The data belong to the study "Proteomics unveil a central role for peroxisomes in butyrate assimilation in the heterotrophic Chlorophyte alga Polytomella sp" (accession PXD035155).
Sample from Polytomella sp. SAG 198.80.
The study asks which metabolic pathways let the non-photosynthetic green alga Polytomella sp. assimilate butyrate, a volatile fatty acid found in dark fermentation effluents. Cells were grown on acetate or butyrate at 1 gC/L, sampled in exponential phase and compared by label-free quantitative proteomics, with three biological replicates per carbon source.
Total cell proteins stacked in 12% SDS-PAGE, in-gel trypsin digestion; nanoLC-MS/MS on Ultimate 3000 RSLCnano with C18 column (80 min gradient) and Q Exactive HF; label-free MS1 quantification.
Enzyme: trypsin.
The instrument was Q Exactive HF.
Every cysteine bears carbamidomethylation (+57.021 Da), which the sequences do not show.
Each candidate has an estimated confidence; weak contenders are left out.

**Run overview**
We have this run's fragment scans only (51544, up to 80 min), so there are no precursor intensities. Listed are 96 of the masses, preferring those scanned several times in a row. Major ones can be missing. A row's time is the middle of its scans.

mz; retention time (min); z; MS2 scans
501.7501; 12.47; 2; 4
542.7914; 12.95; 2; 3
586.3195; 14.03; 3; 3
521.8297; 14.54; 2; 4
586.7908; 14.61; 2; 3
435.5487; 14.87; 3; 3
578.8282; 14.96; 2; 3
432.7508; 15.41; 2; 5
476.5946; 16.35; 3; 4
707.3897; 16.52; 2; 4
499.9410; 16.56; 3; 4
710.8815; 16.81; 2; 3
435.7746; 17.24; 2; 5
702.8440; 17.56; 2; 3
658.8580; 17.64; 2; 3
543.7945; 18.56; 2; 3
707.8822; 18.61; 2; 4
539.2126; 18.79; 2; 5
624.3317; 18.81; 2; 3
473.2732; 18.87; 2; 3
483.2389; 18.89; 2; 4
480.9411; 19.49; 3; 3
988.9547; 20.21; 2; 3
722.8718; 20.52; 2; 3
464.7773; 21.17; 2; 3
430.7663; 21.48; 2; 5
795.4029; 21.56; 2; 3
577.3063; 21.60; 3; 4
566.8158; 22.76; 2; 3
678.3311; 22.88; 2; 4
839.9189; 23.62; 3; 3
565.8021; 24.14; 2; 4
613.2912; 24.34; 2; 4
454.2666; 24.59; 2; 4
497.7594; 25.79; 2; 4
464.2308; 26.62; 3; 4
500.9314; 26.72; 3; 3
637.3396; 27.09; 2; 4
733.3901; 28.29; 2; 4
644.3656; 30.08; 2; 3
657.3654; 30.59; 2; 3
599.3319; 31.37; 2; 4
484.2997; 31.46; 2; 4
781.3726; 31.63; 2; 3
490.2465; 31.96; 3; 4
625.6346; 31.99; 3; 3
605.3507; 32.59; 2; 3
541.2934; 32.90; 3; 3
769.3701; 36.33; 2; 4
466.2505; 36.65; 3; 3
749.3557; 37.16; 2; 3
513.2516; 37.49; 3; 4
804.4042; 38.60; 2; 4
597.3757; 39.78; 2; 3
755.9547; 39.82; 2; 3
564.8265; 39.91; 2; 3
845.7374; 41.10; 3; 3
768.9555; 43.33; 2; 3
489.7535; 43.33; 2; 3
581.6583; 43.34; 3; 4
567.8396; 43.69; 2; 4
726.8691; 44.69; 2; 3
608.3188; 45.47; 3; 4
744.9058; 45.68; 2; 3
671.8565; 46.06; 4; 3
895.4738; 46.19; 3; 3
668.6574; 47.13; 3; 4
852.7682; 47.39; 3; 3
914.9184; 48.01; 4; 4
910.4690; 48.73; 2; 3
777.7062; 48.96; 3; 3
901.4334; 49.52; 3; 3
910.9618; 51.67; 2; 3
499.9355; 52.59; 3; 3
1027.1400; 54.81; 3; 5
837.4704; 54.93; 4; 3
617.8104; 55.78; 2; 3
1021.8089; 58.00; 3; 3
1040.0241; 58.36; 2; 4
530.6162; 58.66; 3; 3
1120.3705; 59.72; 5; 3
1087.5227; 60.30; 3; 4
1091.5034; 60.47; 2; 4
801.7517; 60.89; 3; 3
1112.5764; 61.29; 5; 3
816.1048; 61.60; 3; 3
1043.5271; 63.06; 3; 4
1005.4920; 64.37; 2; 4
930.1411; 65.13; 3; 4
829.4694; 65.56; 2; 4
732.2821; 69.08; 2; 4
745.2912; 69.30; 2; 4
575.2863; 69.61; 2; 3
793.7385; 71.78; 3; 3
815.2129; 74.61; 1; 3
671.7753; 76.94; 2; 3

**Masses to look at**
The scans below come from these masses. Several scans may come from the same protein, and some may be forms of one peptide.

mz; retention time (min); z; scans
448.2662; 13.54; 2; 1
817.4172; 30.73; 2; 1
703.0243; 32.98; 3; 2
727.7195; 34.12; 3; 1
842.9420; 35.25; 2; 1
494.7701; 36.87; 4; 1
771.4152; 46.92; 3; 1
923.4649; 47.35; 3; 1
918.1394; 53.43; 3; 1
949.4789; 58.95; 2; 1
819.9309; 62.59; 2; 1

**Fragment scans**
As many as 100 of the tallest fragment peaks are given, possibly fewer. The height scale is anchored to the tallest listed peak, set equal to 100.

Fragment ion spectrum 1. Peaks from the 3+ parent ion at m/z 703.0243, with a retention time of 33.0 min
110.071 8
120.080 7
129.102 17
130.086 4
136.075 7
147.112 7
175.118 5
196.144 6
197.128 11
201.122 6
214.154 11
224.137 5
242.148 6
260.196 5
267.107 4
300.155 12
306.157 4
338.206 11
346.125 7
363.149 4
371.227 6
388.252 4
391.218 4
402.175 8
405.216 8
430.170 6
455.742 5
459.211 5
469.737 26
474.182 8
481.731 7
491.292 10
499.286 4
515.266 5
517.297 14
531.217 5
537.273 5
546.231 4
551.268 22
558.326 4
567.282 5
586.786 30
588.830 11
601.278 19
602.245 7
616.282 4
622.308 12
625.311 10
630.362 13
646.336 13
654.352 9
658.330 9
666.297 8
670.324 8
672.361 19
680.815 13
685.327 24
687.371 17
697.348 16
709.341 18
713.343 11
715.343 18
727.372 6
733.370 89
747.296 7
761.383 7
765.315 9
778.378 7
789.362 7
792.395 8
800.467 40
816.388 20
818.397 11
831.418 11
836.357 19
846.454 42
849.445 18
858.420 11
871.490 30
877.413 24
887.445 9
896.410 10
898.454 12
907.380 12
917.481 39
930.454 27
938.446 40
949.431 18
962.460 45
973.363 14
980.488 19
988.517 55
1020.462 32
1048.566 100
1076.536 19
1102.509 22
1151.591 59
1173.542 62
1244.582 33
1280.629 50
Proposed peptide: QLLATYHEYAALSEEQIK (0.99)
Protein: acetyl-CoA carboxytransferase (PPAR00522_LOCUS15319, A0A7S0YKQ0, Polytomella parva)
Explained peaks: 110.07: Imm-H, 129.10: y1-H2O, 130.09: y1-NH3, 136.08: Imm-Y, 147.11: y1, 201.12: int(LS), 214.15: a2, 224.14: b2-H2O, 242.15: b2, 260.20: y2, 267.11: int(HE), 338.21: b3-NH3, 346.13: int(SEE), 371.23: y3-NH3, 388.25: y3, 402.18: int(TYH), 405.22: b7-H2O^2, 430.17: int(YHE), 469.74: b8-H2O^2, 474.18: int(SEEQ), 499.29: y4-H2O, 517.30: y4, 531.22: int(TYHE), 551.27: b9-H2O^2, 567.28: y10-H2O^2, 586.79: b10-H2O^2, 622.31: b11-H2O^2, 646.34: y5, 672.36: b6-H2O, 697.35: precursor-NH3^3, 709.34: y12^2, 733.37: y6, 846.45: y7, 917.48: y8, 988.52: y9, 1102.51: b9-NH3, 1151.59: y10, 1173.54: b10-NH3, 1244.58: b11-NH3, 1280.63: y11

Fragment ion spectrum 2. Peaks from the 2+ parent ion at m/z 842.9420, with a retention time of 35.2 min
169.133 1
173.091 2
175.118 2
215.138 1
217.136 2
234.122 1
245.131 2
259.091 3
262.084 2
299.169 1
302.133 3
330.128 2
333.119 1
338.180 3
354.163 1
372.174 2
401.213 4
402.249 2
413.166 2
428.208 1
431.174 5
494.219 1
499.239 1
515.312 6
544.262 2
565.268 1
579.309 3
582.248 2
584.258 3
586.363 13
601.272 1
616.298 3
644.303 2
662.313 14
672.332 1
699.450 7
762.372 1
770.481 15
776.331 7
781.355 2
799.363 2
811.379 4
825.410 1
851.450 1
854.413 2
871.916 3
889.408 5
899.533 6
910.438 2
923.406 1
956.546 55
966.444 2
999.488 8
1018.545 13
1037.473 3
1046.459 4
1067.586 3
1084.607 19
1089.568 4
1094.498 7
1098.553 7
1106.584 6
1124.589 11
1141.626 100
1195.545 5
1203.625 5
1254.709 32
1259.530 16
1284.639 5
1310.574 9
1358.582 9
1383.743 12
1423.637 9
Proposed peptide: TAEELGQGEAIALNLR (0.99)
Protein: acetyl-CoA carboxytransferase (PPAR00522_LOCUS15319, A0A7S0YKQ0, Polytomella parva)
Explained peaks: 173.09: b2, 175.12: y1, 259.09: int(EE), 299.17: int(LGQ), 302.13: b3, 330.13: int(AEE), 354.16: int(EEL-H2O), 372.17: int(EEL), 402.25: y3, 413.17: b4-H2O, 428.21: int(ELGQ), 431.17: b4, 544.26: b5, 586.36: y5, 601.27: b6, 699.45: y6, 770.48: y7, 899.53: y8, 956.55: y9, 1067.59: y10-NH3, 1084.61: y10, 1124.59: y11-NH3, 1141.63: y11, 1254.71: y12, 1383.74: y13

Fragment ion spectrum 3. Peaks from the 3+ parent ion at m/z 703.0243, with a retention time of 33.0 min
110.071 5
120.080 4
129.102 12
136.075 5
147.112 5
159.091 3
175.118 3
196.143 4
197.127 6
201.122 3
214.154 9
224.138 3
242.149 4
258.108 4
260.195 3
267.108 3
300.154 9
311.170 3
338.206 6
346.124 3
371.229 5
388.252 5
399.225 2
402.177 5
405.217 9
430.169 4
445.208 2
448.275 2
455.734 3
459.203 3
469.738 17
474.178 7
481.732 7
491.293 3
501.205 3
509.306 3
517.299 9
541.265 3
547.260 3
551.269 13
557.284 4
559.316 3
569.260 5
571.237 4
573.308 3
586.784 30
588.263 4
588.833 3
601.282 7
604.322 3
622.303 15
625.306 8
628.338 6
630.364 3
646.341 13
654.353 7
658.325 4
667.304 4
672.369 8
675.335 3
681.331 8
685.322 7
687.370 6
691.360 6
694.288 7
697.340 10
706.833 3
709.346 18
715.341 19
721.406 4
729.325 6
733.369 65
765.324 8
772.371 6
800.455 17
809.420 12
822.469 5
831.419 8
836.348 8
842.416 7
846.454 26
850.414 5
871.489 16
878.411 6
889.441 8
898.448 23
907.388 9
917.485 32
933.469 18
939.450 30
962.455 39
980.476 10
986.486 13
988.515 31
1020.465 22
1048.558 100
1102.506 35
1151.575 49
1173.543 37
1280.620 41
The same precursor as scan 1 and at about the same time. Shared peaks include that scan's y5, y6, y7, y8, y9, y10, y11 and y12^2.
Proposed peptide: QLLATYHEYAALSEEQIK (0.99)
Protein: acetyl-CoA carboxytransferase (PPAR00522_LOCUS15319, A0A7S0YKQ0, Polytomella parva)
Explained peaks: 110.07: Imm-H, 129.10: y1-H2O, 136.08: Imm-Y, 147.11: y1, 201.12: int(LS), 214.15: a2, 224.14: b2-H2O, 242.15: b2, 258.11: int(EQ), 260.20: y2, 267.11: int(HE), 338.21: b3-NH3, 346.12: int(SEE), 371.23: y3-NH3, 388.25: y3, 402.18: int(TYH), 405.22: b7-H2O^2, 430.17: int(YHE), 459.20: int(LSEE), 469.74: b8-H2O^2, 474.18: int(SEEQ), 501.21: int(HEYA), 509.31: b5-H2O, 517.30: y4, 551.27: b9-H2O^2, 586.78: b10-H2O^2, 622.30: b11-H2O^2, 628.34: y5-H2O, 646.34: y5, 672.37: b6-H2O, 697.34: precursor-NH3^3, 709.35: y12^2, 733.37: y6, 809.42: b7-H2O, 846.45: y7, 917.49: y8, 933.47: y16^2, 939.45: b8-NH3, 988.52: y9, 1102.51: b9-NH3, 1151.58: y10, 1173.54: b10-NH3, 1280.62: y11

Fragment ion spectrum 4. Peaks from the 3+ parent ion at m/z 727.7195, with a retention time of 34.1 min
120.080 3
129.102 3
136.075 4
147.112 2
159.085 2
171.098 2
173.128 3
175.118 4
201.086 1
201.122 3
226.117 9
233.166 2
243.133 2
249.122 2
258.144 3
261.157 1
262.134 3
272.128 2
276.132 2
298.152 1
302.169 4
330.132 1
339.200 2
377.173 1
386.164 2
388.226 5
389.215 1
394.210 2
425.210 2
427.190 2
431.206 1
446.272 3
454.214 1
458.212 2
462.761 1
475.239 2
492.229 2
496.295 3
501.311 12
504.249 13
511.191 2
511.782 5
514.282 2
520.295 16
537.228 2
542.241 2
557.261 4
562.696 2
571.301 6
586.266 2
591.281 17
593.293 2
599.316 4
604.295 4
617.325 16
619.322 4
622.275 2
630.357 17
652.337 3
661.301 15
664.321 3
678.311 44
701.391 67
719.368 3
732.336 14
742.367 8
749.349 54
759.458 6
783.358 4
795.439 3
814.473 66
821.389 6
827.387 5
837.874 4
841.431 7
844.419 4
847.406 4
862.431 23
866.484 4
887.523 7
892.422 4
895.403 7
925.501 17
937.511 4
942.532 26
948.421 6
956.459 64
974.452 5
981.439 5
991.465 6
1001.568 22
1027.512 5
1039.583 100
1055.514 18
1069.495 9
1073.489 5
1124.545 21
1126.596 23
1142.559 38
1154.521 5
Proposed peptide: KIAEENGVDVSPQIAELVNR (0.99)
Protein: acetyl-CoA carboxytransferase (PPAR00522_LOCUS15319, A0A7S0YKQ0, Polytomella parva)
Explained peaks: 175.12: y1, 201.09: int(AE), 226.12: int(PQ), 243.13: int(EL), 339.20: int(PQI), 386.16: int(NGVD), 388.23: y3, 462.76: y8-H2O^2, 501.31: y4, 511.78: y9-NH3^2, 520.30: y9^2, 571.30: b5, 630.36: y5, 701.39: y6, 742.37: b7, 814.47: y7, 841.43: b8, 925.50: y8-NH3, 942.53: y8, 956.46: b9, 1039.58: y9, 1124.55: b11-H2O, 1142.56: b11

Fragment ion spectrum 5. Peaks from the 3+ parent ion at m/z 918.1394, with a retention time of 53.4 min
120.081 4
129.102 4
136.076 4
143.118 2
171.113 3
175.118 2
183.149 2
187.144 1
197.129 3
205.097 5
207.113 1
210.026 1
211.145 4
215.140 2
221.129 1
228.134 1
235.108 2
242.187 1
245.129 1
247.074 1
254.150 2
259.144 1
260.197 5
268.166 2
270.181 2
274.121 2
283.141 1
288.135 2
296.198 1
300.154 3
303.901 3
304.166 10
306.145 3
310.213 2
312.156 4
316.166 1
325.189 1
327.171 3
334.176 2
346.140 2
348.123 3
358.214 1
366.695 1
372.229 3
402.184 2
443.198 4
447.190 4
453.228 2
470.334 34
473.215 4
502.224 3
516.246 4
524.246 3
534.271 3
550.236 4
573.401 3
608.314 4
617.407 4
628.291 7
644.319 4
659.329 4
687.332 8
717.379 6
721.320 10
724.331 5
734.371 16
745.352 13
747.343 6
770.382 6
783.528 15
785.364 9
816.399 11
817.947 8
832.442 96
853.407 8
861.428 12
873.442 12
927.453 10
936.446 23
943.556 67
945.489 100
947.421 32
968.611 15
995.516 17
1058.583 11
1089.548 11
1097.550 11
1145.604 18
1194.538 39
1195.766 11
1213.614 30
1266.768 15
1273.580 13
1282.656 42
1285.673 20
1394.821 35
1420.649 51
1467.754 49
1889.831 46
Proposed peptide: FGVMDTIVPEPVGGAHSDPASAFPLIK (0.99)
Protein: acetyl-CoA carboxytransferase (PPAR00522_LOCUS15319, A0A7S0YKQ0, Polytomella parva)
Explained peaks: 120.08: Imm-F, 129.10: y1-H2O, 183.15: int(PL-CO), 187.14: y3^2, 197.13: int(VP), 205.10: b2, 211.15: int(PL), 215.14: int(TI), 242.19: y2-H2O, 245.13: int(FP), 247.07: int(MD), 254.15: int(PVG), 260.20: y2, 288.14: int(GVM), 304.17: b3, 306.15: int(SAF), 310.21: int(IVP), 316.17: int(AFP), 346.14: int(VMD), 348.12: int(MDT), 358.21: int(FPL), 447.19: int(VMDT), 470.33: y4, 550.24: b5, 617.41: y5, 734.37: y15^2, 832.44: y17^2, 943.56: y9, 945.49: y19^2, 1058.58: y10, 1145.60: y11, 1282.66: y12, 1467.75: y15

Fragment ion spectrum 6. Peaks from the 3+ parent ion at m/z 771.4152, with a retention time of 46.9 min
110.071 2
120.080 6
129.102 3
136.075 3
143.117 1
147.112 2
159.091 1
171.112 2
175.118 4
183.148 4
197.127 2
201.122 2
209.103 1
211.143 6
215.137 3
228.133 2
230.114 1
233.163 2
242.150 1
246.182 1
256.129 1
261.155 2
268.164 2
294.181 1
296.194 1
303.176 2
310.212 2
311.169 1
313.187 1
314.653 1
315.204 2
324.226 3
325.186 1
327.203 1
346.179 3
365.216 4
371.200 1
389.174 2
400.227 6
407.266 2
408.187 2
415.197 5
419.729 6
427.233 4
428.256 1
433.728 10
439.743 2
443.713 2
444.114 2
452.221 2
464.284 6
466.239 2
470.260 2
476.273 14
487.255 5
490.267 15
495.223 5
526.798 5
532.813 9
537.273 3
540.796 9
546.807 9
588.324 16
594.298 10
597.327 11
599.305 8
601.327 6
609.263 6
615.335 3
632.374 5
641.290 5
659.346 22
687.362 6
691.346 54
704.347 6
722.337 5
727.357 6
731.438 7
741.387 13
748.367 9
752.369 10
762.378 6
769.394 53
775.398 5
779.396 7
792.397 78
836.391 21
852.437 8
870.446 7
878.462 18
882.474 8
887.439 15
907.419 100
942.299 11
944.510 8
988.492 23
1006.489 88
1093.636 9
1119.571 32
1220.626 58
Proposed peptide: HADKFGLPIITLVDTPGAYAGR (0.99)
Protein: acetyl-CoA carboxytransferase (PPAR00522_LOCUS15319, A0A7S0YKQ0, Polytomella parva)
Explained peaks: 110.07: Imm-H, 120.08: Imm-F, 136.08: Imm-Y, 143.12: int(GL-CO), 171.11: int(GL), 175.12: y1, 183.15: int(LP-CO), 197.13: int(IT-H2O), 209.10: b2, 211.14: int(LP), 215.14: int(IT), 256.13: int(TPG), 268.16: int(GLP), 303.18: y3, 324.23: int(LPI), 346.18: y7^2, 433.73: b8^2, 452.22: b4, 466.24: y4, 490.27: b9^2, 537.27: y5, 546.81: b10^2, 588.32: b11-H2O^2, 594.30: y6, 597.33: b11^2, 691.35: y7, 752.37: b7-NH3, 769.39: b7, 792.40: y8, 907.42: y9, 988.49: y10-H2O, 1006.49: y10, 1119.57: y11, 1220.63: y12

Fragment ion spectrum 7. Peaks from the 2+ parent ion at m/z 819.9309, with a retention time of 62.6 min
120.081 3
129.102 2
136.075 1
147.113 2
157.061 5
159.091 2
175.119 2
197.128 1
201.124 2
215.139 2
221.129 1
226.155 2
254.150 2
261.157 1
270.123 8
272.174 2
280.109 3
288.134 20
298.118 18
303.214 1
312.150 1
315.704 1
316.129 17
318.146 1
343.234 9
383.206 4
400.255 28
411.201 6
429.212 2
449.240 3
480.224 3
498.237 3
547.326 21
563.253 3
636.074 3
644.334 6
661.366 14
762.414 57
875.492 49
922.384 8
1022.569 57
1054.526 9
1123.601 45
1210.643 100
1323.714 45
Proposed peptide: EWLSTFLTNFGPVK (0.99)
Protein: acetyl-CoA carboxytransferase (PPAR00522_LOCUS15319, A0A7S0YKQ0, Polytomella parva)
Explained peaks: 120.08: Imm-F, 129.10: y1-H2O, 147.11: y1, 159.09: Imm-W, 197.13: int(PV), 201.12: int(LS), 215.14: int(LT), 254.15: int(GPV), 288.13: a2, 298.12: b2-H2O, 316.13: b2, 343.23: y3, 400.26: y4, 411.20: b3-H2O, 429.21: b3, 449.24: int(LSTF), 498.24: b4-H2O, 547.33: y5, 644.33: y6-NH3, 661.37: y6, 762.41: y7, 875.49: y8, 1022.57: y9, 1123.60: y10, 1210.64: y11, 1323.71: y12

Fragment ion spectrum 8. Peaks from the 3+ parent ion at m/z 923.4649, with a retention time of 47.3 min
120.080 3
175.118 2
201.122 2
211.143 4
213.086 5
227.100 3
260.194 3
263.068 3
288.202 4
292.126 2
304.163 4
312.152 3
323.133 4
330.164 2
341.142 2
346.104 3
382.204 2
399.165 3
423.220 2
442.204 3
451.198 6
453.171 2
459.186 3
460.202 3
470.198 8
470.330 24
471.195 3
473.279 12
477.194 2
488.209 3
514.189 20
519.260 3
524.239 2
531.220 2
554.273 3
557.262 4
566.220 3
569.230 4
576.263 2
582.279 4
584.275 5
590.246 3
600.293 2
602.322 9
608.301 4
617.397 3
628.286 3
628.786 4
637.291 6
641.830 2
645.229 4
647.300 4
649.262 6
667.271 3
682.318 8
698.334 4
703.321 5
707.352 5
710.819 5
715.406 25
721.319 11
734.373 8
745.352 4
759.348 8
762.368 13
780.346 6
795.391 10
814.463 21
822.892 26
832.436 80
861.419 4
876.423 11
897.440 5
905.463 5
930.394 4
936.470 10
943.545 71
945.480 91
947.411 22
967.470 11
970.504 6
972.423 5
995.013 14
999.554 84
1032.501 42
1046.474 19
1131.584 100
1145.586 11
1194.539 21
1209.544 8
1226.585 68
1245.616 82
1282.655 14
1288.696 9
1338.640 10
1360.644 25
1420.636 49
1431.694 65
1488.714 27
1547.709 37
Relative to scan 5, this peptide measures about 15.98 Da heavier. The peaks in common include scan 5's y4, y5, y9, y11, y12, y15^2, y17^2 and y19^2. Moved by the same mass: that scan's b5 to 566.22.
Proposed peptide: FGVM(ox)DTIVPEPVGGAHSDPASAFPLIK (0.99)
Protein: acetyl-CoA carboxytransferase (PPAR00522_LOCUS15319, A0A7S0YKQ0, Polytomella parva)
Explained peaks: 120.08: Imm-F, 260.19: y2, 304.16: b3, 312.15: int(DTI-H2O), 330.16: int(DTI), 382.20: int(PVGGA), 423.22: int(VPEP), 451.20: b4, 470.33: y4, 477.19: int(M(ox)DTI), 519.26: int(PVGGAH), 566.22: b5, 617.40: y5, 641.83: y12^2, 649.26: b6-H2O, 667.27: b6, 734.37: y15^2, 780.35: b7, 832.44: y17^2, 861.42: b8-H2O, 936.47: y19-H2O^2, 943.55: y9, 945.48: y19^2, 995.01: y20^2, 1145.59: y11, 1282.66: y12
Looks chimeric with: VTPDWDMGQVLEGQLR, charge 2, m/z 922.45; its peaks: 175.12: y1, 201.12: b2, 288.20: y2, 473.28: y4, 602.32: y5, 715.41: y6, 1245.62: y11, 1431.69: y12

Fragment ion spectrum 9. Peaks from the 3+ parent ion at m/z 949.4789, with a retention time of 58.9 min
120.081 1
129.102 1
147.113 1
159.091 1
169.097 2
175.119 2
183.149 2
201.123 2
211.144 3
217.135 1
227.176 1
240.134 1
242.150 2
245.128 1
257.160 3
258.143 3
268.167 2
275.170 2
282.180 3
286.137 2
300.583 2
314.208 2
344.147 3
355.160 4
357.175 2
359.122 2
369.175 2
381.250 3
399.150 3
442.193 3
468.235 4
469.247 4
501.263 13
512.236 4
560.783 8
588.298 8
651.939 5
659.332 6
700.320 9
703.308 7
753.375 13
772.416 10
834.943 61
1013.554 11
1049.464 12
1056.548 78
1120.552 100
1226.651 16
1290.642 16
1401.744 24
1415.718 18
Proposed peptide: AGLDDPAIVCGIGSIDGIPFM(ox)FIGHQK picked at isotope +2 (0.90)
Protein: acetyl-CoA carboxytransferase (PPAR00522_LOCUS15319, A0A7S0YKQ0, Polytomella parva)
Explained peaks: 120.08: Imm-F, 129.10: y1-H2O, 147.11: y1, 242.15: b3, 257.16: y2-H2O, 258.14: y2-NH3, 268.17: int(GIP), 275.17: y2, 282.18: int(PAI), 286.14: int(GLD), 357.18: b4, 381.25: int(PAIV), 399.15: int(DDPA), 469.25: y4, 560.78: y9^2, 753.38: b8, 1120.55: y9, 1290.64: y11

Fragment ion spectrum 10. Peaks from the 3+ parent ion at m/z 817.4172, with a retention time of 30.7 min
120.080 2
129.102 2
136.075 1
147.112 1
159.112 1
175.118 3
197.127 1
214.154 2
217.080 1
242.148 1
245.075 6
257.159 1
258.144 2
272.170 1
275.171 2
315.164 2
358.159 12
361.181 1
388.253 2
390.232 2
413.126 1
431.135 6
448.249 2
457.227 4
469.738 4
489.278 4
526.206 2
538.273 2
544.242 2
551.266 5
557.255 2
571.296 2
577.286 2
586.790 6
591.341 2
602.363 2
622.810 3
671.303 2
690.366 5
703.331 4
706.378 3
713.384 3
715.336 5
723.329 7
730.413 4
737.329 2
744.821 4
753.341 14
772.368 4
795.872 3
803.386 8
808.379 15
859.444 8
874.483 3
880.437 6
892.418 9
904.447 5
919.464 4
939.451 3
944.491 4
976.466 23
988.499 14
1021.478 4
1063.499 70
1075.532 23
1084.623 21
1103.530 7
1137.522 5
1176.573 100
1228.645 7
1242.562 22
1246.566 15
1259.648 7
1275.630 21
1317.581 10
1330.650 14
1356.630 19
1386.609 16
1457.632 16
Proposed peptide: QLLATYHEYAALSEEQIKADR picked at isotope +1 (0.99)
Protein: acetyl-CoA carboxytransferase (PPAR00522_LOCUS15319, A0A7S0YKQ0, Polytomella parva)
Explained peaks: 136.08: Imm-Y, 175.12: y1, 214.15: a2, 242.15: b2, 361.18: y3, 469.74: b8-H2O^2, 489.28: y4, 538.27: y9^2, 551.27: b9-H2O^2, 586.79: b10-H2O^2, 602.36: y5, 622.81: b11-NH3^2, 690.37: b6, 713.38: y6-NH3, 730.41: y6, 803.39: y14-NH3^2, 859.44: y7, 880.44: y15^2, 939.45: b8-NH3, 988.50: y8, 1075.53: y9, 1259.65: y11

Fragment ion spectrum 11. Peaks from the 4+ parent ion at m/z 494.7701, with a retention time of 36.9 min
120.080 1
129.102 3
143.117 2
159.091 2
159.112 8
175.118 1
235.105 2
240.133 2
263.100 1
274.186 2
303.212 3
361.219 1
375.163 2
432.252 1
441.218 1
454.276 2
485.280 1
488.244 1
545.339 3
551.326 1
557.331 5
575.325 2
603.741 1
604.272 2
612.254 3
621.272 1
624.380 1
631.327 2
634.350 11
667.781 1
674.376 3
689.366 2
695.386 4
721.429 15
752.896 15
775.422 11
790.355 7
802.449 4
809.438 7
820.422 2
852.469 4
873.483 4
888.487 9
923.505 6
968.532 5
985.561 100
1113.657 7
Proposed peptide: SVATLDFEKPLTELEKR (0.99)
Protein: acetyl-CoA carboxytransferase (PPAR00522_LOCUS15319, A0A7S0YKQ0, Polytomella parva)
Explained peaks: 120.08: Imm-F, 159.11: a2, 175.12: y1, 235.11: int(DF-CO), 240.13: b3-H2O, 263.10: int(DF), 303.21: y2, 432.25: y3, 545.34: y4, 557.33: y9^2, 674.38: y5, 695.39: y11^2, 752.90: y12^2, 775.42: y6, 809.44: y13^2, 968.53: y8-NH3, 985.56: y8, 1113.66: y9

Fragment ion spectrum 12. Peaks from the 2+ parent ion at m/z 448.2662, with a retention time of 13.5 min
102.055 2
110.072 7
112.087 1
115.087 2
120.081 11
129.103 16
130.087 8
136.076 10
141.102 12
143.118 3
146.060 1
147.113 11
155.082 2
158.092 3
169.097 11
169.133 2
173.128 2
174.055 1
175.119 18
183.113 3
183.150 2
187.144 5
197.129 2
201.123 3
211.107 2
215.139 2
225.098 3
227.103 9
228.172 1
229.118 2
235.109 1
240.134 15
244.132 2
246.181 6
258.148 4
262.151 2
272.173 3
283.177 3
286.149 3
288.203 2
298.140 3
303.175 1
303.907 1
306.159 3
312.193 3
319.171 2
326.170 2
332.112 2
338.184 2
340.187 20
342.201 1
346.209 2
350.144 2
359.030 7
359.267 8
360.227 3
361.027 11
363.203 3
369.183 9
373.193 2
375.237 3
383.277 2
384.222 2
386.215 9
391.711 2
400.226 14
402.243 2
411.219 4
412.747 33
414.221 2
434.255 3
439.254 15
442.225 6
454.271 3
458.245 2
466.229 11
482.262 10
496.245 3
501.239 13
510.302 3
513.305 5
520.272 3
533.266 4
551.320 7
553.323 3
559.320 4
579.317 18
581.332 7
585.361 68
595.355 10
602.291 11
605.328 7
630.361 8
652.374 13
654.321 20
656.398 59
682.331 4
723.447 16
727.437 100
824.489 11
Proposed peptide: APAAPEIVK (0.99)
Protein: acetyl-CoA carboxytransferase (PPAR00522_LOCUS15319, A0A7S0YKQ0, Polytomella parva)
Explained peaks: 102.06: Imm-E, 129.10: y1-H2O, 130.09: y1-NH3, 141.10: a2, 147.11: y1, 169.10: b2, 227.10: int(PE), 228.17: y2-H2O, 240.13: b3, 246.18: y2, 298.14: int(APE), 340.19: int(PEI), 342.20: int(EIV), 359.27: y3, 412.75: y8^2, 439.25: int(PEIV), 466.23: int(PAAPE), 579.32: int(PAAPEI), 585.36: y5, 656.40: y6, 727.44: y7, 824.49: y8

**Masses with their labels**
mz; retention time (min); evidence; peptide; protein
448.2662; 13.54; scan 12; APAAPEIVK; acetyl-CoA carboxytransferase (A0A7S0YKQ0)
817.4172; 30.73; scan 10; QLLATYHEYAALSEEQIKADR picked at isotope +1; acetyl-CoA carboxytransferase (A0A7S0YKQ0)
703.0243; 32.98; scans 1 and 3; QLLATYHEYAALSEEQIK; acetyl-CoA carboxytransferase (A0A7S0YKQ0)
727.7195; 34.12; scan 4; KIAEENGVDVSPQIAELVNR; acetyl-CoA carboxytransferase (A0A7S0YKQ0)
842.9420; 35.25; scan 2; TAEELGQGEAIALNLR; acetyl-CoA carboxytransferase (A0A7S0YKQ0)
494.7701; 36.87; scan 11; SVATLDFEKPLTELEKR; acetyl-CoA carboxytransferase (A0A7S0YKQ0)
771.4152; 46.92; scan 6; HADKFGLPIITLVDTPGAYAGR; acetyl-CoA carboxytransferase (A0A7S0YKQ0)
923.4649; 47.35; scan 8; FGVM(ox)DTIVPEPVGGAHSDPASAFPLIK; acetyl-CoA carboxytransferase (A0A7S0YKQ0)
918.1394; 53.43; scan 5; FGVMDTIVPEPVGGAHSDPASAFPLIK; acetyl-CoA carboxytransferase (A0A7S0YKQ0)
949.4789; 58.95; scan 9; AGLDDPAIVCGIGSIDGIPFM(ox)FIGHQK picked at isotope +2; acetyl-CoA carboxytransferase (A0A7S0YKQ0)
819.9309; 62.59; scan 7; EWLSTFLTNFGPVK; acetyl-CoA carboxytransferase (A0A7S0YKQ0)

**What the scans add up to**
- Scans 1, 2, 3, 4, 5, 6, 7, 8, 9, 10, 11 and 12: 10 peptides of acetyl-CoA carboxytransferase (PPAR00522_LOCUS15319, A0A7S0YKQ0, Polytomella parva). These scans cover residues 46-54, 64-77, 82-98, 104-123, 171-197, 226-263, 338-364 and 366-386 of its 410 residues.